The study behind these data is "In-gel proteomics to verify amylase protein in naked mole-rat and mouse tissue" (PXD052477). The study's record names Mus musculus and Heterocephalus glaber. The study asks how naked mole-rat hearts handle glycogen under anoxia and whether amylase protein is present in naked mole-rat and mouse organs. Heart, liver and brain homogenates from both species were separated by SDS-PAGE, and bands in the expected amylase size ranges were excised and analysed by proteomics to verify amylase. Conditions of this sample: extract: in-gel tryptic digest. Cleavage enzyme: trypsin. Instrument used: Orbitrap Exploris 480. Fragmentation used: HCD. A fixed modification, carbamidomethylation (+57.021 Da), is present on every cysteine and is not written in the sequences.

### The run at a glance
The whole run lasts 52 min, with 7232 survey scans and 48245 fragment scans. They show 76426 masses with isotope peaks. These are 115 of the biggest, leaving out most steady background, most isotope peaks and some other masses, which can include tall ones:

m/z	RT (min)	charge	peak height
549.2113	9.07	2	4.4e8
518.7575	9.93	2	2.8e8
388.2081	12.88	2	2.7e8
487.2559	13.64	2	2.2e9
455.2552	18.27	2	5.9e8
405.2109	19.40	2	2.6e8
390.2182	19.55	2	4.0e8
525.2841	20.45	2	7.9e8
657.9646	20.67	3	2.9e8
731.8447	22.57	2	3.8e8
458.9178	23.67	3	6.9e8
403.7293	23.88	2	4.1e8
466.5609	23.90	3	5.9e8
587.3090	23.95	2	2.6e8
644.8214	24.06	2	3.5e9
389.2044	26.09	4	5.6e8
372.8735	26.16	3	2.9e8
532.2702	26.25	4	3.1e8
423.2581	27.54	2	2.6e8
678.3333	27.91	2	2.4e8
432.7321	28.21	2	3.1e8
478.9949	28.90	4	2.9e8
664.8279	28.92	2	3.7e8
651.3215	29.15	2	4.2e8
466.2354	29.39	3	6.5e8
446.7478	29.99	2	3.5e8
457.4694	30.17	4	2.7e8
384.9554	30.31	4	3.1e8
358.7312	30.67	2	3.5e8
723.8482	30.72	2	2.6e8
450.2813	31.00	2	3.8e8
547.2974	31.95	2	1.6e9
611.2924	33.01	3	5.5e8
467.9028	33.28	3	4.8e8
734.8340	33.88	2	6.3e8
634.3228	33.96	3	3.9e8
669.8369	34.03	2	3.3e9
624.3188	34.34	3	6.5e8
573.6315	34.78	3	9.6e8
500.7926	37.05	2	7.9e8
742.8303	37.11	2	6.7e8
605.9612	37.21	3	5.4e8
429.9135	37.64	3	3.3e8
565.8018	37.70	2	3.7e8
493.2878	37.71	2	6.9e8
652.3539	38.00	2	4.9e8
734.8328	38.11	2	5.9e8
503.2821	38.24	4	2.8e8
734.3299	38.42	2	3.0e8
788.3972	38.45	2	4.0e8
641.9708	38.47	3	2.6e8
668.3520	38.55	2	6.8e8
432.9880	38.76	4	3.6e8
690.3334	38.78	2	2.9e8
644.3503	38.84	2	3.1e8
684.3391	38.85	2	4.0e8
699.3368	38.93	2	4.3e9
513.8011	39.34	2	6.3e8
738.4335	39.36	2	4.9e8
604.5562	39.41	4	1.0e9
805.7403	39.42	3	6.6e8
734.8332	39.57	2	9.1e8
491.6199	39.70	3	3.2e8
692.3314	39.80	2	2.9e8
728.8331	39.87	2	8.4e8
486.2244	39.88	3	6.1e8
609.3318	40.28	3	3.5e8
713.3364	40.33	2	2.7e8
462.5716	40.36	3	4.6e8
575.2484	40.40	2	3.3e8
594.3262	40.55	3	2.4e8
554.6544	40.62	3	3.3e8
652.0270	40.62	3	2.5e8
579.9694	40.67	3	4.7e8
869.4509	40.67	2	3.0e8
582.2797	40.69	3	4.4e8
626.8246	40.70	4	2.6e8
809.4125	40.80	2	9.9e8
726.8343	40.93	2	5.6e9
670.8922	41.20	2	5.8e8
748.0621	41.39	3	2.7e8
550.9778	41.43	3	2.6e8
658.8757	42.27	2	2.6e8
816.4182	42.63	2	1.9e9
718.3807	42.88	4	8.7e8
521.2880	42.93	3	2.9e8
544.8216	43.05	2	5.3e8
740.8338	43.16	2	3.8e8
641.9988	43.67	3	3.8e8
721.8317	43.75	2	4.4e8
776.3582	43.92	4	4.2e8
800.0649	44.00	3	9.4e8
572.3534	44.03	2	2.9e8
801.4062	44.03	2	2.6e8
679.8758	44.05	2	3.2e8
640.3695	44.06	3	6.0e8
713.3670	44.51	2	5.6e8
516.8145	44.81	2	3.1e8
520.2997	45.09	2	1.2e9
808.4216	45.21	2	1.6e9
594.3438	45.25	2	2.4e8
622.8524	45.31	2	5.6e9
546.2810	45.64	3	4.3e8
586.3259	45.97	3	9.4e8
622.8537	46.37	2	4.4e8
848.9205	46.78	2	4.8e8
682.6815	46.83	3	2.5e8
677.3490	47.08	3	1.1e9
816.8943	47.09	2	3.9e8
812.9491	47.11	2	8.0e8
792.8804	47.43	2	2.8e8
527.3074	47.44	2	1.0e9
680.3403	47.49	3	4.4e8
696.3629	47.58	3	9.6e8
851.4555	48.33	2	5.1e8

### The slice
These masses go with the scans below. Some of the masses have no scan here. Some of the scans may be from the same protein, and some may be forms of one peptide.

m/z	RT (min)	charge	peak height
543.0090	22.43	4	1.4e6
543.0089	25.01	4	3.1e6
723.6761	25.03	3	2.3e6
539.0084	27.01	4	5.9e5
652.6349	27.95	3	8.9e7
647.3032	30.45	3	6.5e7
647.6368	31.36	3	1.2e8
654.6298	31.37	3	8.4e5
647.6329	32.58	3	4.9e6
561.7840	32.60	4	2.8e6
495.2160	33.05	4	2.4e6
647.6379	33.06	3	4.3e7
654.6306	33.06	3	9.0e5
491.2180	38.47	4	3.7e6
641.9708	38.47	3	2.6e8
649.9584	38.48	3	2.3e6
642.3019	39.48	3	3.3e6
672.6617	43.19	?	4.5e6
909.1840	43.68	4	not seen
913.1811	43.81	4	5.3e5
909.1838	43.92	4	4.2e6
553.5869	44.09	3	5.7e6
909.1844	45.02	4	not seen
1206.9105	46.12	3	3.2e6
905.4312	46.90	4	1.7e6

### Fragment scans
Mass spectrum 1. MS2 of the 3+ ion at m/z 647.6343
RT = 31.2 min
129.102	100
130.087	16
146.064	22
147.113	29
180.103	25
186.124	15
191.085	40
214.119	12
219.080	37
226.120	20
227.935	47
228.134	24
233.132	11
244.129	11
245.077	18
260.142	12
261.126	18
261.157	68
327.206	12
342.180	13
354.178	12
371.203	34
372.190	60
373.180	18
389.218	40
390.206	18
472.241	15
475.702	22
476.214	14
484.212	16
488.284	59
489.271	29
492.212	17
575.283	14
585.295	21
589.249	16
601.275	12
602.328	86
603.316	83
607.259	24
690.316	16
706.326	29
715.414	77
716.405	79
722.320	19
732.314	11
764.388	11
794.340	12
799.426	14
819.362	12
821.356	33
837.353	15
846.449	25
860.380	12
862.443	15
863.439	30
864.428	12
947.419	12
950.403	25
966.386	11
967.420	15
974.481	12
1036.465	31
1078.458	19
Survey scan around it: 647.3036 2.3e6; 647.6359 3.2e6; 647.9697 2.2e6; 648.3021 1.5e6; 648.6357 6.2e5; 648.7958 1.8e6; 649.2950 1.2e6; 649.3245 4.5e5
Best hit: MSMKEVDEQM(+15.99)LNVQNK as its M+1 isotope (75%); or MSMKEVDEQM(+15.99)LN(+0.98)VQNK (10%)
Matched peaks, assuming the first: 129.102 = y1-H2O+; 130.087 = y1-NH3+; 147.113 = y1+; 186.124 = int NV-CO; 191.085 = a2+; 214.119 = int NV; 219.080 = b2+; 228.134 = int LN; 233.132 = int M(+15.99)L-CO; 244.129 = y2-NH3+; 245.077 = int DE; 260.142 = int MK; 261.126 = int M(+15.99)L; 261.157 = y2+; 327.206 = int LNV; 342.180 = int NVQ; 371.203 = y3-H2O+; 372.190 = y3-NH3+; 389.218 = y3+; 472.241 = int KEVD; 475.702 = b8++; 488.284 = y4+; 585.295 = y5-NH3+; 589.249 = b5-H2O+; 602.328 = y5+; 607.259 = b5+; 706.326 = b6+; 715.414 = y6+; 821.356 = b7+; 862.443 = y7+; 863.439 = y7+ isotope; 950.403 = b8+; 1078.458 = b9+

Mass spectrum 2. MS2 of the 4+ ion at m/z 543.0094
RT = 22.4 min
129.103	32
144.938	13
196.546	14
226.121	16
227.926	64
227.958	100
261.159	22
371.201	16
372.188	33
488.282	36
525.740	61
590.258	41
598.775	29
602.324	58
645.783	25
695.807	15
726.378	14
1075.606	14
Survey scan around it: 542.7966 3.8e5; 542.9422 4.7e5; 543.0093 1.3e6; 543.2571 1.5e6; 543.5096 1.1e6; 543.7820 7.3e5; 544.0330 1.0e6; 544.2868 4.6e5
Best hit: GRM(+15.99)SMKEVDEQM(+15.99)LNVQNK (45%); or GRMSM(+15.99)KEVDEQM(+15.99)LNVQNK (45%)
Matched peaks, assuming the first: 129.103 = y1-H2O+; 261.159 = y2+; 371.201 = y3-H2O+; 372.188 = y3-NH3+; 488.282 = y4+; 525.740 = b9++; 590.258 = b10++; 602.324 = y5+; 645.783 = b11-NH3++

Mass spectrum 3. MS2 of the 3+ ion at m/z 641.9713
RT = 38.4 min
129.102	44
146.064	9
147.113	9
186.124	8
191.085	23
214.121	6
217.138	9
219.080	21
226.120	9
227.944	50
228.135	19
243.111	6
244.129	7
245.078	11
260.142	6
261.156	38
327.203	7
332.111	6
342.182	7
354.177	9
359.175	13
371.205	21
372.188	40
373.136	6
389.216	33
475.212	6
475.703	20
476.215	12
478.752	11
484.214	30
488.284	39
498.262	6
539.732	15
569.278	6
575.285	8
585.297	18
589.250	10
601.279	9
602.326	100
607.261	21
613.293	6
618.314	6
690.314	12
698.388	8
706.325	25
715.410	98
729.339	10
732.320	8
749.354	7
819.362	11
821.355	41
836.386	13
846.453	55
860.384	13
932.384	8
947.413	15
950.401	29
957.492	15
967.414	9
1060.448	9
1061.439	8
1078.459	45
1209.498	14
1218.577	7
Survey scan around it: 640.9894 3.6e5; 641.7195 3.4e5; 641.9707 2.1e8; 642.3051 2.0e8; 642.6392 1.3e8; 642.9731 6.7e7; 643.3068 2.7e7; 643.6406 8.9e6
Best hit: MSMKEVDEQMLNVQNK (99%)
Matched peaks: 129.102 = y1-H2O+; 147.113 = y1+; 186.124 = int NV-CO; 191.085 = a2+; 214.121 = int NV; 219.080 = b2+; 228.135 = int LN; 243.111 = int QN; 244.129 = y2-NH3+; 245.078 = int DE; 260.142 = int MK; 261.156 = y2+; 327.203 = int LNV; 332.111 = b3-H2O+; 359.175 = int MLN; 371.205 = y3-H2O+; 372.188 = y3-NH3+; 373.136 = int DEQ; 389.216 = y3+; 475.703 = b8++; 476.215 = int SMKE; 488.284 = y4+; 539.732 = b9++; 569.278 = y14+++; 585.297 = y5-NH3+; 589.250 = b5-H2O+; 601.279 = y10-NH3++; 602.326 = y5+; 607.261 = b5+; 698.388 = y6-NH3+; 706.325 = b6+; 715.410 = y6+; 821.355 = b7+; 846.453 = y7+; 932.384 = b8-H2O+; 950.401 = b8+; 957.492 = y8-NH3+; 1060.448 = b9-H2O+; 1061.439 = b9-NH3+; 1078.459 = b9+; 1209.498 = b10+; 1218.577 = y10+

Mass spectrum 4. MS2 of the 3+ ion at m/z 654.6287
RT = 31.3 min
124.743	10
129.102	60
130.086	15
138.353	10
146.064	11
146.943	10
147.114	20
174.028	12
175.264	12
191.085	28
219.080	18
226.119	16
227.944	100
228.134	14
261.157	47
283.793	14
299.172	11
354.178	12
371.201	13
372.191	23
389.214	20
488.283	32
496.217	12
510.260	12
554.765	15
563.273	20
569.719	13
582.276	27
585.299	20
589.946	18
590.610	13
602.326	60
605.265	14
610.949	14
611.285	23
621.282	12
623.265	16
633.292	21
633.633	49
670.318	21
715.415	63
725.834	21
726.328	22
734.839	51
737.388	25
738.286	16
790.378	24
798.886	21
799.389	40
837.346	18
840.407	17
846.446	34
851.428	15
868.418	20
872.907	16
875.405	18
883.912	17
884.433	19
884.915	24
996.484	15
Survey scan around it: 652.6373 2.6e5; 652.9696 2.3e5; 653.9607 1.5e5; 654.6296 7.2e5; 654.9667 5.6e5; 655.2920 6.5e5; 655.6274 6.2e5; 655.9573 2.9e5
Compared with scan 3, the neutral mass is about 37.97 Da heavier. The peaks in common include that scan's b2+, y1+, y2+, y3+, y4+, y5+, y6+ and y7+.
Best hit: MSM(+15.99)KEVDEQMLNVQNK plus a sodium ion in place of a proton (+21.982 Da), site not determined (80%); or M(+15.99)SMKEVDEQMLNVQNK with a sodium ion in place of a proton (+21.982 Da); the site is not settled (5%)
Matched peaks, assuming the first: 129.102 = y1-H2O+; 130.086 = y1-NH3+; 147.114 = y1+; 191.085 = a2+; 219.080 = b2+; 228.134 = int LN; 261.157 = y2+; 371.201 = y3-H2O+; 372.191 = y3-NH3+; 389.214 = y3+; 488.283 = y4+; 554.765 = y9-NH3++; 563.273 = y9++; 585.299 = y5-NH3+; 602.326 = y5+; 610.949 = y15+++; 611.285 = y15+++ isotope; 670.318 = y11++; 715.415 = y6+; 725.834 = y12-H2O++; 726.328 = y12-NH3++; 734.839 = y12++; 790.378 = y13-NH3++; 798.886 = y13++; 799.389 = y13++ isotope; 837.346 = b7+; 846.446 = y7+

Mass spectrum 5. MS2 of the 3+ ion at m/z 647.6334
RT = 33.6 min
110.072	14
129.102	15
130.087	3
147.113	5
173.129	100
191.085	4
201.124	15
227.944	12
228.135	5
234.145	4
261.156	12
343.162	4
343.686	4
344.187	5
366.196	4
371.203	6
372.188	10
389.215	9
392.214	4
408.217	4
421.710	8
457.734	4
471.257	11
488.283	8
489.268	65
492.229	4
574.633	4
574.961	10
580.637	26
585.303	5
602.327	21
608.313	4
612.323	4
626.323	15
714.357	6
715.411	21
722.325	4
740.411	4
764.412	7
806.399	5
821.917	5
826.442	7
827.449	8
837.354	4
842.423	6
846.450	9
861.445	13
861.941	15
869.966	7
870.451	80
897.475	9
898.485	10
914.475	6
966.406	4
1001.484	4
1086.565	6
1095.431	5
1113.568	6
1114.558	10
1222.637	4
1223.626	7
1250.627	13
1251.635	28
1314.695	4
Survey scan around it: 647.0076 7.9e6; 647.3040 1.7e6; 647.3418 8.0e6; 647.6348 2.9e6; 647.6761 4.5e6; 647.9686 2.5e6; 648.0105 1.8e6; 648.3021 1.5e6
Relative to scan 3, the neutral mass is about 16.99 Da heavier. Shared peaks include scan 3's y1+, y2+, y3+, y4+, y5+, y6+ and y7+. Shifted by that mass: scan 3's b9+ to 1095.431.
Best hit: MSM(+15.99)KEVDEQ(+0.98)MLNVQNK (75%); or M(+15.99)SMKEVDEQ(+0.98)MLNVQNK (15%)
Matched peaks, assuming the first: 129.102 = y1-H2O+; 130.087 = y1-NH3+; 147.113 = y1+; 191.085 = a2+; 261.156 = y2+; 371.203 = y3-H2O+; 372.188 = y3-NH3+; 389.215 = y3+; 471.257 = y4-NH3+; 488.283 = y4+; 585.303 = y5-NH3+; 602.327 = y5+; 715.411 = y6+; 722.325 = b6+; 837.354 = b7+; 846.450 = y7+; 1095.431 = b9+

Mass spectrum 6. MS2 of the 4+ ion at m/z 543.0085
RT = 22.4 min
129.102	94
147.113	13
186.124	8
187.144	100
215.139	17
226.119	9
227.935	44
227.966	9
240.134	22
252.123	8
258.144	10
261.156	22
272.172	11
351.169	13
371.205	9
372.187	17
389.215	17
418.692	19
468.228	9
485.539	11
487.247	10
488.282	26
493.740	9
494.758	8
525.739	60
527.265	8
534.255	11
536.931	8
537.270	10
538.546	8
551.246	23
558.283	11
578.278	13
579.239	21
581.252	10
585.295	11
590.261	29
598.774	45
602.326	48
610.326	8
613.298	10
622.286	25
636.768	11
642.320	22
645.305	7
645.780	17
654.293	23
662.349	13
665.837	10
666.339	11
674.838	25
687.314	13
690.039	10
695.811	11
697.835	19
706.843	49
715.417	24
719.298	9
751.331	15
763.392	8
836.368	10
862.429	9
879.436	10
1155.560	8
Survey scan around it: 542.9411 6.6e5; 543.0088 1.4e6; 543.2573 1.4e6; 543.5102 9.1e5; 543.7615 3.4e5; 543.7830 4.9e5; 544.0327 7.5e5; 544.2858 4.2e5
Relative to scan 3, the neutral mass is about 245.11 Da heavier. Recurring here: scan 3's y1+, y2+, y3+, y4+, y5+ and y6+.
Best hit: GRM(+15.99)SMKEVDEQM(+15.99)LNVQNK (55%); or GRMSM(+15.99)KEVDEQM(+15.99)LNVQNK (40%)
Matched peaks, assuming the first: 129.102 = y1-H2O+; 147.113 = y1+; 261.156 = y2+; 371.205 = y3-H2O+; 372.187 = y3-NH3+; 389.215 = y3+; 418.692 = b7++; 468.228 = b8++; 485.539 = b12+++; 487.247 = y8-NH3++; 488.282 = y4+; 525.739 = b9++; 551.246 = a5+; 579.239 = b5+; 581.252 = b10-H2O++; 585.295 = y5-NH3+; 590.261 = b10++; 602.326 = y5+; 645.780 = b11-NH3++; 654.293 = b11++; 715.417 = y6+; 719.298 = b12-NH3++

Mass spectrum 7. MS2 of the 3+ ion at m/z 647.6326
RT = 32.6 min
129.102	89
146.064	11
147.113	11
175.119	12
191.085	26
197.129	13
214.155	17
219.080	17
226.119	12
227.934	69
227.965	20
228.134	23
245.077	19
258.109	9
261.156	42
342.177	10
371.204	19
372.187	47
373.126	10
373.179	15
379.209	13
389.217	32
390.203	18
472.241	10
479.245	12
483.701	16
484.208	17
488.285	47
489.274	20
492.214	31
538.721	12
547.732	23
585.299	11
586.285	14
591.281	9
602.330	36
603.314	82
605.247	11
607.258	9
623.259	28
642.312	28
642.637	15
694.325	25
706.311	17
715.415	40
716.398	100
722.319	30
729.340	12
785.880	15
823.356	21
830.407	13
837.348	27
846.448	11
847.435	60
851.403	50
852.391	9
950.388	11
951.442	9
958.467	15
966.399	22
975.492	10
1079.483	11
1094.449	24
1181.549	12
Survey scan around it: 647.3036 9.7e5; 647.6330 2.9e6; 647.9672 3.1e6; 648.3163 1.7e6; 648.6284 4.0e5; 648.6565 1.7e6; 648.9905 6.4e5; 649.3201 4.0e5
Compared with scan 3, this peptide measures about 16.98 Da heavier. The peaks in common include scan 3's b2+, y1+, y2+, y3+ and y4+.
Best hit: MSM(+15.99)KEVDEQMLN(+0.98)VQNK (70%); or M(+15.99)SMKEVDEQMLN(+0.98)VQNK (10%); or MSM(+15.99)KEVDEQMLNVQ(+0.98)NK (10%)
Matched peaks, assuming the first: 129.102 = y1-H2O+; 147.113 = y1+; 191.085 = a2+; 219.080 = b2+; 228.134 = int VQ; 245.077 = int DE; 258.109 = int EQ; 261.156 = y2+; 342.177 = int VQN; 371.204 = y3-H2O+; 372.187 = y3-NH3+; 389.217 = y3+; 472.241 = int KEVD; 483.701 = b8++; 488.285 = y4+; 492.214 = int SM(+15.99)KE; 538.721 = b9-H2O++; 547.732 = b9++; 586.285 = y5-NH3+; 603.314 = y5+; 605.247 = b5-H2O+; 623.259 = b5+; 694.325 = a6+; 716.398 = y6+; 722.319 = b6+; 830.407 = y7-NH3+; 837.348 = b7+; 847.435 = y7+; 958.467 = y8-NH3+; 966.399 = b8+; 975.492 = y8+; 1094.449 = b9+

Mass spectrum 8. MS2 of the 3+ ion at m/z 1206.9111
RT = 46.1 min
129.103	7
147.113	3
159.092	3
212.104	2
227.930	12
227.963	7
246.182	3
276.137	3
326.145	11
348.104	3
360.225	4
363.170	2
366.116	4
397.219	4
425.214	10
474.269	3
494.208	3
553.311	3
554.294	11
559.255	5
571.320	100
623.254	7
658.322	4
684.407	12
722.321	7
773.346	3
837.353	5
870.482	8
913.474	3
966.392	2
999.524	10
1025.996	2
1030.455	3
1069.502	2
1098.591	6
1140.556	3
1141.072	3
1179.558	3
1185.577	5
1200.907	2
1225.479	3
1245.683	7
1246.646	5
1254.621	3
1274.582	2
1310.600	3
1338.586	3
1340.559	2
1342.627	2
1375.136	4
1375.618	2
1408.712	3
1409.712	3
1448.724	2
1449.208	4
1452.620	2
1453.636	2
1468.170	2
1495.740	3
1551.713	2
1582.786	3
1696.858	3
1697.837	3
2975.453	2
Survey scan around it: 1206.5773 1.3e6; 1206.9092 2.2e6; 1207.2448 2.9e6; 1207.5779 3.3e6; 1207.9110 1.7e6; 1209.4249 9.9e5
Best hit: MSM(+15.99)KEVDEQMLNVQNKN(+0.98)SSYFVEWIPNNVK (50%); or MSM(+15.99)KEVDEQMLNVQN(+0.98)KNSSYFVEWIPNNVK (15%); or M(+15.99)SMKEVDEQMLNVQ(+0.98)NKNSSYFVEWIPNNVK (10%); or MSM(+15.99)KEVDEQMLNVQ(+0.98)NKNSSYFVEWIPNNVK (10%)
Matched peaks, assuming the first: 129.103 = y1-H2O+; 147.113 = y1+; 159.092 = immonium W; 212.104 = int PN; 246.182 = y2+; 276.137 = int M(+15.99)K; 326.145 = int PNN; 348.104 = b3-H2O+; 360.225 = y3+; 363.170 = int SM(+15.99)K; 366.116 = b3+; 425.214 = int PNNV; 474.269 = y4+; 494.208 = b4+; 554.294 = y5-NH3+; 559.255 = b5-CH4SO+; 571.320 = y5+; 623.254 = b5+; 658.322 = b6-CH4SO+; 684.407 = y6+; 722.321 = b6+; 837.353 = b7+; 870.482 = y7+; 913.474 = y15++; 966.392 = b8+; 999.524 = y8+; 1025.996 = y17-NH3++; 1030.455 = b9-CH4SO+; 1098.591 = y9+; 1141.072 = y19++; 1185.577 = parent-CH4SO+++; 1200.907 = parent-H2O+++; 1225.479 = b10+; 1245.683 = y10+; 1254.621 = y21-NH3++; 1274.582 = b11-CH4SO+; 1310.600 = b22++; 1338.586 = b11+; 1375.136 = b23++; 1408.712 = y11+; 1409.712 = y11+ isotope; 1449.208 = y24++; 1452.620 = b12+; 1468.170 = b24++; 1495.740 = y12+; 1551.713 = b13+; 1582.786 = y13+; 1697.837 = y14+

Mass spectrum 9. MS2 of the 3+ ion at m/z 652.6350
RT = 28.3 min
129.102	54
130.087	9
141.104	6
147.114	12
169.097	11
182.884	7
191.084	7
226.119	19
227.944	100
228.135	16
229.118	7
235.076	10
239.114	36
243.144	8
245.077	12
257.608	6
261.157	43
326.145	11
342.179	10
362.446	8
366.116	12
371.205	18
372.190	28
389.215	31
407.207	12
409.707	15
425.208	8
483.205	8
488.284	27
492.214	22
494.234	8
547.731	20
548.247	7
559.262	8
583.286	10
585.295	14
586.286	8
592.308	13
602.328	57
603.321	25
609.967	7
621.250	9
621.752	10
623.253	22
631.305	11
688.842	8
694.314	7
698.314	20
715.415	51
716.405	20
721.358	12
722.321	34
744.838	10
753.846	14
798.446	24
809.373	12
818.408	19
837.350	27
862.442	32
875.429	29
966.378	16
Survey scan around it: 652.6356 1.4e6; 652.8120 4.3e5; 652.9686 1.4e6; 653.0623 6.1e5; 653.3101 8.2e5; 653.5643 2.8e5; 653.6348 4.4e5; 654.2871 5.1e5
Relative to scan 3, this peptide measures about 31.99 Da heavier. Recurring here: that scan's y1+, y2+, y3+, y4+, y5+ and y6+.
Best hit: M(+15.99)SMKEVDEQM(+15.99)LNVQNK (90%); or MSM(+15.99)KEVDEQM(+15.99)LNVQNK (5%)
Matched peaks, assuming the first: 129.102 = y1-H2O+; 130.087 = y1-NH3+; 147.114 = y1+; 235.076 = b2+; 243.144 = y2-H2O+; 261.157 = y2+; 342.179 = int NVQ; 366.116 = b3+; 371.205 = y3-H2O+; 372.190 = y3-NH3+; 389.215 = y3+; 488.284 = y4+; 547.731 = b9++; 585.295 = y5-NH3+; 602.328 = y5+; 621.250 = b10++; 621.752 = b10++ isotope; 623.253 = b5+; 631.305 = parent-CH4SO+++; 715.415 = y6+; 722.321 = b6+; 798.446 = y7-CH4SO+; 837.350 = b7+; 862.442 = y7+; 966.378 = b8+
Probable co-eluting peptide: THSVSADPSCRPGPGVQGPESATWK [z=4] - 239.114 = b2+; 326.145 = b3+; 583.286 = b6+; 592.308 = y5+; 698.314 = b7+; 721.358 = y6+; 818.408 = y7+; 875.429 = y8+

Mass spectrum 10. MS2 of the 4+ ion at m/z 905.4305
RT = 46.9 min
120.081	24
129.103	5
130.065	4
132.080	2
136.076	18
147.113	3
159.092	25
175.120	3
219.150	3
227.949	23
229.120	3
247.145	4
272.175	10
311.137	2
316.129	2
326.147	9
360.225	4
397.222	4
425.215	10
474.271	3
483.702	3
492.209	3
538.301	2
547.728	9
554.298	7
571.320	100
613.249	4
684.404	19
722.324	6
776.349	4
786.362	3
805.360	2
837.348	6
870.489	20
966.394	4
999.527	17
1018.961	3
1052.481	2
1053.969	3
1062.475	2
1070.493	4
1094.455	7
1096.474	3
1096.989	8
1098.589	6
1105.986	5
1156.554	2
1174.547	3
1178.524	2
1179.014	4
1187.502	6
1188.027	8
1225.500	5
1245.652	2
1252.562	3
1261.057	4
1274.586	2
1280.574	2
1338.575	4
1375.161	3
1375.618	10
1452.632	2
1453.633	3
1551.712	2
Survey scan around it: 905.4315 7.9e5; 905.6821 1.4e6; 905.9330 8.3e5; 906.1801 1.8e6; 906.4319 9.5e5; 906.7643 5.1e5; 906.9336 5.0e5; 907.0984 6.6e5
Best hit: M(+15.99)SMKEVDEQMLNVQN(+0.98)KNSSYFVEWIPNNVK (35%); or M(+15.99)SMKEVDEQMLNVQNKN(+0.98)SSYFVEWIPNNVK (30%); or M(+15.99)SMKEVDEQMLNVQ(+0.98)NKNSSYFVEWIPNNVK (20%); or MSM(+15.99)KEVDEQMLNVQNKN(+0.98)SSYFVEWIPNNVK (15%)
Matched peaks, assuming the first: 120.081 = immonium F; 129.103 = y1-H2O+; 136.076 = immonium Y; 147.113 = y1+; 159.092 = immonium W; 219.150 = int FV-CO; 229.120 = y4-NH3++; 247.145 = int FV; 311.137 = int YF; 316.129 = int EW; 326.147 = int PNN; 360.225 = y3+; 397.222 = int WIP; 425.215 = int PNNV; 474.271 = y4+; 483.702 = b8++; 547.728 = b9++; 554.298 = y5-NH3+; 571.320 = y5+; 613.249 = b10++; 684.404 = y6+; 722.324 = b6+; 776.349 = b13++; 837.348 = b7+; 870.489 = y7+; 966.394 = b8+; 999.527 = y8+; 1018.961 = b17++; 1053.969 = b18-NH3++; 1062.475 = b18++; 1094.455 = b9+; 1096.989 = b19-H2O++; 1098.589 = y9+; 1105.986 = b19++; 1178.524 = b20-H2O++; 1179.014 = b20-NH3++; 1225.500 = b10+; 1245.652 = y10+; 1252.562 = b21-NH3++; 1261.057 = b21++; 1338.575 = b11+; 1452.632 = b12+; 1453.633 = b12+ isotope

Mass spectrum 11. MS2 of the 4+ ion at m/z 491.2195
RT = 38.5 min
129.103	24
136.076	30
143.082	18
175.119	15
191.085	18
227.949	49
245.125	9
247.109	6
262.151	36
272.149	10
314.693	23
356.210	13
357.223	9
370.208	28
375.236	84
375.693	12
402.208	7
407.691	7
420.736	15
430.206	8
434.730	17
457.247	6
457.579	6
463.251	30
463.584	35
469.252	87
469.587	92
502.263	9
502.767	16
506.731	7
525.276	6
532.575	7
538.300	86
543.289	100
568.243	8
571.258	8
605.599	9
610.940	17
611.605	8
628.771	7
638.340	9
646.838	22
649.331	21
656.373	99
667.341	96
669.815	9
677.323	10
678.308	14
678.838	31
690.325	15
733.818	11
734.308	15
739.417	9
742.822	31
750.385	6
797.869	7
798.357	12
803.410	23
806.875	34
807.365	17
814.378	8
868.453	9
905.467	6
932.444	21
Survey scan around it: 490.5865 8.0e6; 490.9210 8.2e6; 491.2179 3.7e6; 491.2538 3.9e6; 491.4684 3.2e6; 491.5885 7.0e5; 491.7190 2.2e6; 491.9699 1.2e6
Best hit: MSMKEVDEQMLNVQNK and a potassium ion in place of a proton (+37.956 Da), position not fixed by the fragments (40%)
Matched peaks: 129.103 = y1-H2O+; 191.085 = a2+; 571.258 = y9++; 610.940 = y15+++; 628.771 = y10++; 678.308 = y11++; 733.818 = y12-H2O++; 734.308 = y12-NH3++; 742.822 = y12++; 797.869 = y13-H2O++; 798.357 = y13-NH3++; 806.875 = y13++

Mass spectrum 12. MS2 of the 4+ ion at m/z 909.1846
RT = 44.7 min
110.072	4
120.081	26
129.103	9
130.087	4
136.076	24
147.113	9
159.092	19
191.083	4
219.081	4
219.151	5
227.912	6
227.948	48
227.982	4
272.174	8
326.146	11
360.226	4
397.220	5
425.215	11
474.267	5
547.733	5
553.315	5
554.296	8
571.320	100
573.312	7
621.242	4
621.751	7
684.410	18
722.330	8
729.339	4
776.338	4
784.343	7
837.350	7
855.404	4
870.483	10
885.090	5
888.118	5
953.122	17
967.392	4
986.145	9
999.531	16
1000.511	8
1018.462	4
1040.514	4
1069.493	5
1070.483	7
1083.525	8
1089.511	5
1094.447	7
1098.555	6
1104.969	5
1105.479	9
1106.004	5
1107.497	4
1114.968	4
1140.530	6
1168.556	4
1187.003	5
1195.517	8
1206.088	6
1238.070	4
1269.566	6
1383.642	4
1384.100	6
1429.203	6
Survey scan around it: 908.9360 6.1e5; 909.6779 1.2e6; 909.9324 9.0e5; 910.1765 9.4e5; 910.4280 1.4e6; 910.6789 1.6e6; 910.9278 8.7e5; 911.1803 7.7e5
Against scan 9, this peptide measures about 1677.83 Da heavier. The peaks in common include scan 9's b6+, b7+, b9++, b10++ and y1+.
Best hit: MSM(+15.99)KEVDEQM(+15.99)LNVQNKNSSYFVEWIPNNVK (80%); or M(+15.99)SMKEVDEQM(+15.99)LNVQNKNSSYFVEWIPNNVK (5%)
Matched peaks, assuming the first: 120.081 = immonium F; 129.103 = y1-H2O+; 130.087 = y1-NH3+; 136.076 = immonium Y; 147.113 = y1+; 159.092 = immonium W; 191.083 = a2+; 219.081 = b2+; 326.146 = int PNN; 360.226 = y3+; 425.215 = int PNNV; 474.267 = y4+; 547.733 = b9++; 554.296 = y5-NH3+; 571.320 = y5+; 621.242 = b10++; 684.410 = y6+; 722.330 = b6+; 784.343 = b13++; 837.350 = b7+; 870.483 = y7+; 999.531 = y8+; 1094.447 = b9+; 1104.969 = b19-NH3++; 1105.479 = b19-NH3++ isotope

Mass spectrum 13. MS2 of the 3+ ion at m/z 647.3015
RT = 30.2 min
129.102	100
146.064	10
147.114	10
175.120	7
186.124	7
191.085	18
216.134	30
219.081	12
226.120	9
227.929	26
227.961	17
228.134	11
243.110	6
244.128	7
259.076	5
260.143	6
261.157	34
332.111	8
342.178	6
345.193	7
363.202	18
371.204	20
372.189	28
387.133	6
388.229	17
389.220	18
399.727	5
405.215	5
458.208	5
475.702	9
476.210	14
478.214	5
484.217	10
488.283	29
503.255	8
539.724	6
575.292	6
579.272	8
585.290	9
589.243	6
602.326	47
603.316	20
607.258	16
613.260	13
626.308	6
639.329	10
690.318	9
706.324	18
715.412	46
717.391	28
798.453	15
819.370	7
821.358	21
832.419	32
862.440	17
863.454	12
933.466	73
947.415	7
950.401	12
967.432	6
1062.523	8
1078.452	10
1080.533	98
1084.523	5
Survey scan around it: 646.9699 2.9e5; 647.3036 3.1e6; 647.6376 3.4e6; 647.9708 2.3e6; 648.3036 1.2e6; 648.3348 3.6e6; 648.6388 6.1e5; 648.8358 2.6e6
Against scan 9, this peptide measures about 16.00 Da lighter. The peaks in common include that scan's y1+, y2+, y3+, y4+, y5+, y6+ and y7+. Shifted by that mass, divided by the ion's charge: scan 9's b2+ to 219.081, b5+ to 607.258, b6+ to 706.324, b7+ to 821.358, b9++ to 539.724.
Best hit: MSMKEVDEQM(+15.99)LNVQNK (99%)
Matched peaks: 129.102 = y1-H2O+; 147.114 = y1+; 191.085 = a2+; 219.081 = b2+; 244.128 = y2-NH3+; 261.157 = y2+; 332.111 = b3-H2O+; 342.178 = int NVQ; 371.204 = y3-H2O+; 372.189 = y3-NH3+; 389.220 = y3+; 475.702 = b8++; 478.214 = b4+; 488.283 = y4+; 539.724 = b9++; 585.290 = y5-NH3+; 589.243 = b5-H2O+; 602.326 = y5+; 607.258 = b5+; 613.260 = b10++; 706.324 = b6+; 715.412 = y6+; 798.453 = y7-CH4SO+; 821.358 = b7+; 862.440 = y7+; 950.401 = b8+; 1078.452 = b9+

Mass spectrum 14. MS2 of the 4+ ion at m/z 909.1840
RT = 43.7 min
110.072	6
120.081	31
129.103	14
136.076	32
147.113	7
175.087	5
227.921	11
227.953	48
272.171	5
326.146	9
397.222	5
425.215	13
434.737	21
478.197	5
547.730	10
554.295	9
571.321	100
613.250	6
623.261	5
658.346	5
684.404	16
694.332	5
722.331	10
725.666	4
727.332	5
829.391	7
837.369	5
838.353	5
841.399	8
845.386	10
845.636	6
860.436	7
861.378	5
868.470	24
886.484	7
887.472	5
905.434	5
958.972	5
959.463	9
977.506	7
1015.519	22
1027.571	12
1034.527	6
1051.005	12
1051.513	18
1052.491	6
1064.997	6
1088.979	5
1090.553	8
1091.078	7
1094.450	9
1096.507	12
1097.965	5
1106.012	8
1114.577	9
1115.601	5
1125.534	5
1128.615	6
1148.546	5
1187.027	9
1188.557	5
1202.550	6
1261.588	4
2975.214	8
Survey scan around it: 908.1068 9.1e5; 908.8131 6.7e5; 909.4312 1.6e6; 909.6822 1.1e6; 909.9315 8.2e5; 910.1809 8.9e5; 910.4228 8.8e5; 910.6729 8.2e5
Best hit: MSM(+15.99)KEVDEQMLNVQNKNSSYFVEW(+15.99)IPNNVK (30%); or M(+15.99)SMKEVDEQMLNVQNKNSSYFVEW(+15.99)IPNNVK (10%)
Matched peaks, assuming the first: 120.081 = immonium F; 129.103 = y1-H2O+; 136.076 = immonium Y; 147.113 = y1+; 326.146 = int PNN; 425.215 = int PNNV; 547.730 = b9++; 554.295 = y5-NH3+; 571.321 = y5+; 613.250 = b10++; 623.261 = b5+; 684.404 = y6+; 722.331 = b6+; 886.484 = y7+; 1015.519 = y8+; 1094.450 = b9+; 1096.507 = b19-H2O++; 1114.577 = y9+; 1187.027 = b20++

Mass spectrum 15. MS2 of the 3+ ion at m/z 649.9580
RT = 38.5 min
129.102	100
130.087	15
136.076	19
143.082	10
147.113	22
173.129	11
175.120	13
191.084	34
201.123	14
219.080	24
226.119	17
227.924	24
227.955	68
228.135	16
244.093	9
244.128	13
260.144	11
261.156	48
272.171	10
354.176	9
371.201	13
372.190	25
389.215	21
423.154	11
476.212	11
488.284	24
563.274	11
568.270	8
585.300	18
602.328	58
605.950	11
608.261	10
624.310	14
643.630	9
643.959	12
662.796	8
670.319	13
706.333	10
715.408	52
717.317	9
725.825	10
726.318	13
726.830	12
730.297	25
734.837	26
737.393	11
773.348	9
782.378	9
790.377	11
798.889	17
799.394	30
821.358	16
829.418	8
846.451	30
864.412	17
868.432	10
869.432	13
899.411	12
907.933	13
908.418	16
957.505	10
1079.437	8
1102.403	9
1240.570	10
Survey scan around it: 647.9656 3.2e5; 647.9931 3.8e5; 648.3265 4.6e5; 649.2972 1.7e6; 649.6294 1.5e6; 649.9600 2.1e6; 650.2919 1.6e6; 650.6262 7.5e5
Compared with scan 3, this peptide measures about 23.96 Da heavier. Shared peaks include scan 3's b2+, y1+, y2+, y3+, y4+, y5+, y6+ and y7+. Moved by the same mass: scan 3's b6+ to 730.297, b9+ to 1102.403.
Best hit: MSMKEVDEQMLNVQNK plus an aluminium ion in place of three protons (+23.958 Da), site not determined (90%)
Matched peaks: 129.102 = y1-H2O+; 130.087 = y1-NH3+; 147.113 = y1+; 191.084 = a2+; 219.080 = b2+; 244.128 = y2-NH3+; 261.156 = y2+; 371.201 = y3-H2O+; 372.190 = y3-NH3+; 389.215 = y3+; 423.154 = b7++; 488.284 = y4+; 585.300 = y5-NH3+; 602.328 = y5+; 643.959 = parent-H2O+++; 715.408 = y6+; 726.830 = y12-H2O++; 730.297 = b6+; 829.418 = y7-NH3+; 846.451 = y7+; 1102.403 = b9+

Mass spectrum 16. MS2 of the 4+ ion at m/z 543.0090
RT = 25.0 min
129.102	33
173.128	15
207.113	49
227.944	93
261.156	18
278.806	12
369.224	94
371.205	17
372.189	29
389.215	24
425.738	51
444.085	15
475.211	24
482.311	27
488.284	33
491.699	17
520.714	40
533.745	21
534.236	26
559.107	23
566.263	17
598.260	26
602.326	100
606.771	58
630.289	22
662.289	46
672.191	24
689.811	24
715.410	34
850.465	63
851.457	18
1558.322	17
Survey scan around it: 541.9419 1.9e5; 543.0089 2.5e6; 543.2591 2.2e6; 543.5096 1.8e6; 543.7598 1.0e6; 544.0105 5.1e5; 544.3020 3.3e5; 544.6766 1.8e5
Relative to scan 9, the neutral mass is about 213.12 Da heavier. Recurring here: scan 9's y2+, y3+, y4+, y5+ and y6+.
Best hit: GRM(+15.99)SM(+15.99)KEVDEQMLNVQNK (90%)
Matched peaks: 129.102 = y1-H2O+; 261.156 = y2+; 371.205 = y3-H2O+; 372.189 = y3-NH3+; 389.215 = y3+; 488.284 = y4+; 598.260 = b10++; 602.326 = y5+; 662.289 = b11++; 715.410 = y6+

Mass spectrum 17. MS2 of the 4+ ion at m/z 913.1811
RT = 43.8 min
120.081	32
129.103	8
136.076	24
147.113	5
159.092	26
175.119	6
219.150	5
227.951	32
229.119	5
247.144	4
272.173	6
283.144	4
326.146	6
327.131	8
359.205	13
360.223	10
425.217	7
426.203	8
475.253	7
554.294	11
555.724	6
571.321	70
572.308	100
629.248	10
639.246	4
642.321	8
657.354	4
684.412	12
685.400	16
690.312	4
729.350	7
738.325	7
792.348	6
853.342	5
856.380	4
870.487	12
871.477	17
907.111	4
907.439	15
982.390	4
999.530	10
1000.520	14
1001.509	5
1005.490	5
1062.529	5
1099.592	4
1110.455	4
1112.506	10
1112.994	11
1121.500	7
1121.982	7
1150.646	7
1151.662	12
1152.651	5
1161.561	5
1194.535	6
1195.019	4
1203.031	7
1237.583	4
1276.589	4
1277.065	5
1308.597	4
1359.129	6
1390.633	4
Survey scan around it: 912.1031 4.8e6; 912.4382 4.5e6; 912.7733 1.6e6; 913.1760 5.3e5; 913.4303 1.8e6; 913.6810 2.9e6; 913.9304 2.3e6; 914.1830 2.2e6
Best hit: MSM(+31.99)KEVDEQM(+15.99)LNVQNKNSSYFVEWIPNNVK (45%); or M(+31.99)SMKEVDEQM(+15.99)LNVQNKNSSYFVEWIPNNVK (40%)
Matched peaks, assuming the first: 120.081 = immonium F; 129.103 = y1-H2O+; 136.076 = immonium Y; 147.113 = y1+; 159.092 = immonium W; 219.150 = int FV-CO; 229.119 = int EV; 247.144 = int FV; 326.146 = int PNN; 360.223 = y3+; 425.217 = int PNNV; 554.294 = y5-NH3+; 555.724 = b9++; 571.321 = y5+; 629.248 = b10++; 639.246 = b5+; 684.412 = y6+; 738.325 = b6+; 792.348 = b13++; 853.342 = b7+; 856.380 = b14++; 870.487 = y7+; 982.390 = b8+; 999.530 = y8+; 1110.455 = b9+; 1112.506 = b19-H2O++; 1112.994 = b19-NH3++; 1121.500 = b19++; 1194.535 = b20-NH3++; 1203.031 = b20++; 1390.633 = b23++

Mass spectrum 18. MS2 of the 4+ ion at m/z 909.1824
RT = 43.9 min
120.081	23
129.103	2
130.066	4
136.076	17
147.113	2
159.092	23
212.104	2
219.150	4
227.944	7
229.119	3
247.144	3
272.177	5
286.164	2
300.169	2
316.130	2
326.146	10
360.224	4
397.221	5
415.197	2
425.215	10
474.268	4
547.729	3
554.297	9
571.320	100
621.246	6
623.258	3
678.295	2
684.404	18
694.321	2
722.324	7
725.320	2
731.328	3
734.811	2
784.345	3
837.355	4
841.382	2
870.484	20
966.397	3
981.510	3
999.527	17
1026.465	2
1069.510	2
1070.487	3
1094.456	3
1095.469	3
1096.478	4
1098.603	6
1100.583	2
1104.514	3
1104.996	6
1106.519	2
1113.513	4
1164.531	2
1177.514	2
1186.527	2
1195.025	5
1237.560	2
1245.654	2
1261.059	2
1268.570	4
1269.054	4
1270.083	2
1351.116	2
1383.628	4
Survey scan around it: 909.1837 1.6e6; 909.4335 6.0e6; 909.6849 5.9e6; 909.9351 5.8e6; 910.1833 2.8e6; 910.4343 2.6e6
Relative to scan 9, the neutral mass is about 1677.82 Da heavier. The peaks in common include that scan's b5+, b6+, b7+, b8+, b9++, b10++ and y1+.
Best hit: M(+15.99)SMKEVDEQM(+15.99)LNVQNKNSSYFVEWIPNNVK (60%); or MSM(+15.99)KEVDEQM(+15.99)LNVQNKNSSYFVEWIPNNVK (40%)
Matched peaks, assuming the first: 120.081 = immonium F; 129.103 = y1-H2O+; 136.076 = immonium Y; 147.113 = y1+; 159.092 = immonium W; 212.104 = int PN; 219.150 = int FV-CO; 229.119 = int EV; 247.144 = int FV; 272.177 = int WI-CO; 286.164 = y5++; 300.169 = int WI; 316.130 = int EW; 326.146 = int PNN; 360.224 = y3+; 397.221 = int WIP; 415.197 = int VEW; 425.215 = int PNNV; 474.268 = y4+; 547.729 = b9++; 554.297 = y5-NH3+; 571.320 = y5+; 621.246 = b10++; 623.258 = b5+; 684.404 = y6+; 722.324 = b6+; 734.811 = b12++; 784.345 = b13++; 837.355 = b7+; 870.484 = y7+; 966.397 = b8+; 981.510 = y8-H2O+; 999.527 = y8+; 1026.465 = b17++; 1094.456 = b9+; 1098.603 = y9+; 1186.527 = b20-NH3++; 1195.025 = b20++; 1245.654 = y10+; 1268.570 = b21++

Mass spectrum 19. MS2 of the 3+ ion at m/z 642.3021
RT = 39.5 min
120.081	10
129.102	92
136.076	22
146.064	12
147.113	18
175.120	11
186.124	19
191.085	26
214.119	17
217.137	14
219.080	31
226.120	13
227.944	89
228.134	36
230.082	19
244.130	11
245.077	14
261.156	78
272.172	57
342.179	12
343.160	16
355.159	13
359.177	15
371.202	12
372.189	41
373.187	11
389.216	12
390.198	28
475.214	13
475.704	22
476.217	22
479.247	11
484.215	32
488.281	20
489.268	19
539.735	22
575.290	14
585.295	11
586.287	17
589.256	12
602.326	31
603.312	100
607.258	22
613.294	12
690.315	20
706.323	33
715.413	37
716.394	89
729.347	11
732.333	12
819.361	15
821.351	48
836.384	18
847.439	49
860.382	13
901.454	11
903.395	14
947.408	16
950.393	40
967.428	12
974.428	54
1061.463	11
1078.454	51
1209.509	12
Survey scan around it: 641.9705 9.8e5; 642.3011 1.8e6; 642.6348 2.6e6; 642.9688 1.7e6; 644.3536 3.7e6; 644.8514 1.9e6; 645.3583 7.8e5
Relative to scan 3, this peptide measures about 0.99 Da heavier. Shared peaks include that scan's b8++, b9+, b9++, b10+, y1+, y2+, y3+ and y4+. Moved by the same mass: scan 3's y5+ to 603.312, y6+ to 716.394, y7+ to 847.439.
Best hit: MSMKEVDEQMLN(+0.98)VQNK (55%); or MSMKEVDEQMLNVQ(+0.98)NK (35%)
Matched peaks, assuming the first: 129.102 = y1-H2O+; 147.113 = y1+; 191.085 = a2+; 219.080 = b2+; 228.134 = int VQ; 244.130 = y2-NH3+; 245.077 = int DE; 261.156 = y2+; 342.179 = int VQN; 343.160 = int N(+0.98)VQ; 371.202 = y3-H2O+; 372.189 = y3-NH3+; 389.216 = y3+; 475.704 = b8++; 476.217 = int SMKE; 488.281 = y4+; 539.735 = b9++; 586.287 = y5-NH3+; 589.256 = b5-H2O+; 603.312 = y5+; 607.258 = b5+; 706.323 = b6+; 716.394 = y6+; 821.351 = b7+; 847.439 = y7+; 950.393 = b8+; 1078.454 = b9+; 1209.509 = b10+

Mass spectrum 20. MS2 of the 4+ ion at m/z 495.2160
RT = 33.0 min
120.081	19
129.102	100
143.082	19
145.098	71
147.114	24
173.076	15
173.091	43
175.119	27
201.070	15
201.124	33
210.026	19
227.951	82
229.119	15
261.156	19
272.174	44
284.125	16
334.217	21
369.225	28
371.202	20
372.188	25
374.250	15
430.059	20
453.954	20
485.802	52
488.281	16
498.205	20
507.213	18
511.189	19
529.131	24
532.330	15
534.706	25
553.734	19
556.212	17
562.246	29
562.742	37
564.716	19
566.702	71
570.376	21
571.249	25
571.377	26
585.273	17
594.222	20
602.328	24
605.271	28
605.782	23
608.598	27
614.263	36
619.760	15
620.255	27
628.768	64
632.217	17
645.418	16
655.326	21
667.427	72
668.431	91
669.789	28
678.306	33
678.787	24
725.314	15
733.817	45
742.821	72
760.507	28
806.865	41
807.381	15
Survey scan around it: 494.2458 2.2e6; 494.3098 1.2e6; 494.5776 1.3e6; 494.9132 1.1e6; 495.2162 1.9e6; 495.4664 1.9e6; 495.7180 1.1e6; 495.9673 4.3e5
Relative to scan 9, the neutral mass is about 21.95 Da heavier. Recurring here: that scan's y1+, y2+, y4+ and y5+. Moved by the same mass, divided by the ion's charge: that scan's b10++ to 632.217.
Best hit: MSM(+15.99)KEVDEQMLNVQNK plus a calcium ion in place of two protons (+37.947 Da), site not determined (70%); or M(+15.99)SMKEVDEQMLNVQNK with a calcium ion in place of two protons (+37.947 Da); the site is not settled (15%)
Matched peaks, assuming the first: 129.102 = y1-H2O+; 147.114 = y1+; 201.070 = b2-H2O+; 261.156 = y2+; 371.202 = y3-H2O+; 372.188 = y3-NH3+; 488.281 = y4+; 562.246 = y9-H2O++; 562.742 = y9-NH3++; 566.702 = b9++; 571.249 = y9++; 602.328 = y5+; 619.760 = y10-H2O++; 620.255 = y10-NH3++; 628.768 = y10++; 632.217 = b10++; 669.789 = y11-NH3++; 678.306 = y11++; 733.817 = y12-H2O++; 742.821 = y12++; 806.865 = y13++

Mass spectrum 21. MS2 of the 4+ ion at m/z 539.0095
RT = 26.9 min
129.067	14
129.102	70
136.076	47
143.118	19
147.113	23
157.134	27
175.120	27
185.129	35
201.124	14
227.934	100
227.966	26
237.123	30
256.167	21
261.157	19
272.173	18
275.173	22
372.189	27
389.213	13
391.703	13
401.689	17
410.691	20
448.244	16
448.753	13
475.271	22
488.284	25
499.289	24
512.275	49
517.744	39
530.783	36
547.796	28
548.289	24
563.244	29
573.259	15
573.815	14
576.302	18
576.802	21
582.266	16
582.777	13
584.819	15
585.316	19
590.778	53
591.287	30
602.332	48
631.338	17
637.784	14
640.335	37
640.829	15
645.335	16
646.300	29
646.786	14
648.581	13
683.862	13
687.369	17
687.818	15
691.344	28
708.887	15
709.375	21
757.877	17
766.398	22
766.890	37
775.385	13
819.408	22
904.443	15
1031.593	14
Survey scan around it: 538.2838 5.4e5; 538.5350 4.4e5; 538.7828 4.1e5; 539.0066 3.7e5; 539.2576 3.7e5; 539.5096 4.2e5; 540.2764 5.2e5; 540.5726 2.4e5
Against scan 16, the neutral mass is about 16.00 Da lighter. The peaks in common include that scan's y2+, y3+, y4+ and y5+.
Best hit: GRMSMKEVDEQM(+15.99)LNVQNK (99%)
Matched peaks: 129.102 = y1-H2O+; 147.113 = y1+; 261.157 = y2+; 372.189 = y3-NH3+; 389.213 = y3+; 401.689 = b7-H2O++; 410.691 = b7++; 488.284 = y4+; 517.744 = b9++; 563.244 = b5+; 573.259 = b10-H2O++; 582.266 = b10++; 602.332 = y5+; 637.784 = b11-NH3++; 646.300 = b11++; 691.344 = b6+

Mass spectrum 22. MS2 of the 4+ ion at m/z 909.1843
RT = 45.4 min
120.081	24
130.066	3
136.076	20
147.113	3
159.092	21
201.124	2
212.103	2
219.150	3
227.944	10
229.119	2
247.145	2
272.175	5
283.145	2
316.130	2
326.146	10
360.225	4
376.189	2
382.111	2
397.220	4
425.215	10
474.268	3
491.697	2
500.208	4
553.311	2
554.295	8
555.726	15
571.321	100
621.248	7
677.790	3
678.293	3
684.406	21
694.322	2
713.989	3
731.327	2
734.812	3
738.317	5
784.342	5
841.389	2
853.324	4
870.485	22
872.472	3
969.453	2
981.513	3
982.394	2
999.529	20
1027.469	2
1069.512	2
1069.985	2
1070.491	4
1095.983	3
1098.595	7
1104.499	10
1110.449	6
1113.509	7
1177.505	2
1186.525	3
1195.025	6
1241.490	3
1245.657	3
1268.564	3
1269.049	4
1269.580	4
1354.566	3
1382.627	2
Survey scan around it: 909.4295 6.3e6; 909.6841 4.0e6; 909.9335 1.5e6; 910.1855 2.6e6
Best hit: M(+15.99)SM(+15.99)KEVDEQMLNVQNKNSSYFVEWIPNNVK (99%)
Matched peaks: 120.081 = immonium F; 136.076 = immonium Y; 147.113 = y1+; 159.092 = immonium W; 201.124 = int EV-CO; 212.103 = int PN; 219.150 = int FV-CO; 229.119 = int EV; 247.145 = int FV; 316.130 = int EW; 326.146 = int PNN; 360.225 = y3+; 376.189 = int FVE; 382.111 = b3+; 425.215 = int PNNV; 474.268 = y4+; 491.697 = b8++; 554.295 = y5-NH3+; 555.726 = b9++; 571.321 = y5+; 621.248 = b10++; 677.790 = b11++; 678.293 = b11++ isotope; 684.406 = y6+; 734.812 = b12++; 738.317 = b6+; 784.342 = b13++; 870.485 = y7+; 969.453 = b16++; 981.513 = y8-H2O+; 982.394 = b8+; 999.529 = y8+; 1069.985 = b18++; 1070.491 = b18++ isotope; 1098.595 = y9+; 1104.499 = b19-H2O++; 1110.449 = b9+; 1113.509 = b19++; 1186.525 = b20-NH3++; 1195.025 = b20++; 1241.490 = b10+; 1245.657 = y10+; 1268.564 = b21++; 1354.566 = b11+; 1382.627 = b23++

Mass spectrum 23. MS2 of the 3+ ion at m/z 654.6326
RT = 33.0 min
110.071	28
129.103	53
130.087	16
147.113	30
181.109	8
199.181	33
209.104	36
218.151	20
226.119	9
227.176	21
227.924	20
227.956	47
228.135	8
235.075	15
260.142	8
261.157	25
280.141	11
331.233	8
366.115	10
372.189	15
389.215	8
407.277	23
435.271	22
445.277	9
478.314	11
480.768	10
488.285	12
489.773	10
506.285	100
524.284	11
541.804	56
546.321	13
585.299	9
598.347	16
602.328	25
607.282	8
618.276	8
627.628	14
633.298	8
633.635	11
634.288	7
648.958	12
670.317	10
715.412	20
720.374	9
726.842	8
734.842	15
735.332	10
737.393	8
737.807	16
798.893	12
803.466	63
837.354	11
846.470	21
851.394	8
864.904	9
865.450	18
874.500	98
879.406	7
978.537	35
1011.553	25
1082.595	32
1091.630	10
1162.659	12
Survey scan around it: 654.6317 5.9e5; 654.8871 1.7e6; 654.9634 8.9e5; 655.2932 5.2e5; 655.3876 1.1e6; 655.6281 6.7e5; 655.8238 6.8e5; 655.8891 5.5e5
Relative to scan 9, this peptide measures about 5.99 Da heavier. Shared peaks include scan 9's b3+, b7+, y1+, y2+, y3+, y4+, y5+ and y6+.
Best hit: M(+15.99)SMKEVDEQMLNVQNK, carrying a sodium ion in place of a proton (+21.982 Da) at an undetermined site (75%); or MSM(+15.99)KEVDEQMLNVQNK + a sodium ion in place of a proton (+21.982 Da) (site open) (15%)
Matched peaks, assuming the first: 129.103 = y1-H2O+; 130.087 = y1-NH3+; 147.113 = y1+; 235.075 = b2+; 261.157 = y2+; 366.115 = b3+; 372.189 = y3-NH3+; 389.215 = y3+; 488.285 = y4+; 585.299 = y5-NH3+; 602.328 = y5+; 633.298 = parent-CH4SO+++; 633.635 = parent-CH4SO+++ isotope; 648.958 = parent-NH3+++; 670.317 = y11++; 715.412 = y6+; 734.842 = y12++; 737.807 = b12++; 798.893 = y13++; 837.354 = b7+

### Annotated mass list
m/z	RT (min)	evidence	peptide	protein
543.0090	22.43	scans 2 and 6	GRM(+15.99)SMKEVDEQM(+15.99)LNVQNK (site uncertain)	Tubb2a (or a close relative)
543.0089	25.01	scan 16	GRM(+15.99)SM(+15.99)KEVDEQMLNVQNK	Tubb2a (or a close relative)
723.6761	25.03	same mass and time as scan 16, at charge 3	GRM(+15.99)SM(+15.99)KEVDEQMLNVQNK	Tubb2a (or a close relative)
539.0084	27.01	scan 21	GRMSMKEVDEQM(+15.99)LNVQNK	Tubb2a (or a close relative)
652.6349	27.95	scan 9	M(+15.99)SMKEVDEQM(+15.99)LNVQNK (site uncertain)	Tubb2a (or a close relative)
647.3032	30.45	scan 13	MSMKEVDEQM(+15.99)LNVQNK	Tubb2a (or a close relative)
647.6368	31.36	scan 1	MSMKEVDEQM(+15.99)LNVQNK as its M+1 isotope (uncertain)	Tubb2a (or a close relative)
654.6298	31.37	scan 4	MSM(+15.99)KEVDEQMLNVQNK and a sodium ion in place of a proton (+21.982 Da), position not fixed by the fragments (site uncertain)	Tubb2a (or a close relative)
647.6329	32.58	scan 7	MSM(+15.99)KEVDEQMLN(+0.98)VQNK (site uncertain)	Tubb2a (or a close relative)
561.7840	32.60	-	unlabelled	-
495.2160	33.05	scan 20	MSM(+15.99)KEVDEQMLNVQNK with a calcium ion in place of two protons (+37.947 Da); the site is not settled (site uncertain)	Tubb2a (or a close relative)
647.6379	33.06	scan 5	MSM(+15.99)KEVDEQ(+0.98)MLNVQNK (site uncertain)	Tubb2a (or a close relative)
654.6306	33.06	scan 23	M(+15.99)SMKEVDEQMLNVQNK, carrying a sodium ion in place of a proton (+21.982 Da) at an undetermined site (site uncertain)	Tubb2a (or a close relative)
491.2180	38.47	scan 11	MSMKEVDEQMLNVQNK, carrying a potassium ion in place of a proton (+37.956 Da) at an undetermined site (only a guess)	Tubb2a (or a close relative), if the peptide is right
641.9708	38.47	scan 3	MSMKEVDEQMLNVQNK	Tubb2a (or a close relative)
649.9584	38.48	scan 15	MSMKEVDEQMLNVQNK plus an aluminium ion in place of three protons (+23.958 Da), site not determined	Tubb2a (or a close relative)
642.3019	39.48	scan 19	MSMKEVDEQMLN(+0.98)VQNK (site uncertain)	Tubb2a (or a close relative)
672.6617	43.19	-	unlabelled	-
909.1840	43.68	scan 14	MSM(+15.99)KEVDEQMLNVQNKNSSYFVEW(+15.99)IPNNVK (only a guess)	Tubb2a (or a close relative), if the peptide is right
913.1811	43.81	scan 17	MSM(+31.99)KEVDEQM(+15.99)LNVQNKNSSYFVEWIPNNVK (site uncertain)	Tubb2a (or a close relative)
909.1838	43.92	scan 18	M(+15.99)SMKEVDEQM(+15.99)LNVQNKNSSYFVEWIPNNVK (site uncertain)	Tubb2a (or a close relative)
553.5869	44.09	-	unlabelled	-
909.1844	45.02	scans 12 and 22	M(+15.99)SM(+15.99)KEVDEQMLNVQNKNSSYFVEWIPNNVK	Tubb2a (or a close relative)
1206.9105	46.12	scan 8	MSM(+15.99)KEVDEQMLNVQNKN(+0.98)SSYFVEWIPNNVK (only a guess)	Tubb2a (or a close relative), if the peptide is right
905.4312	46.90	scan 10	M(+15.99)SMKEVDEQMLNVQN(+0.98)KNSSYFVEWIPNNVK (site uncertain)	Tubb2a (or a close relative)

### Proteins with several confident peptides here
- Scans 1, 2, 3, 4, 5, 6, 7, 9, 10, 12, 13, 15, 16, 17, 18, 19, 20, 21, 22 and 23: 3 peptides of Tubulin beta-2A chain (Tubb2a, Q7TMM9, Mus musculus). These scans cover residues 319-350 of its 445 residues. Each could also come from a close relative. Scans 8, 11 and 14 may belong here too.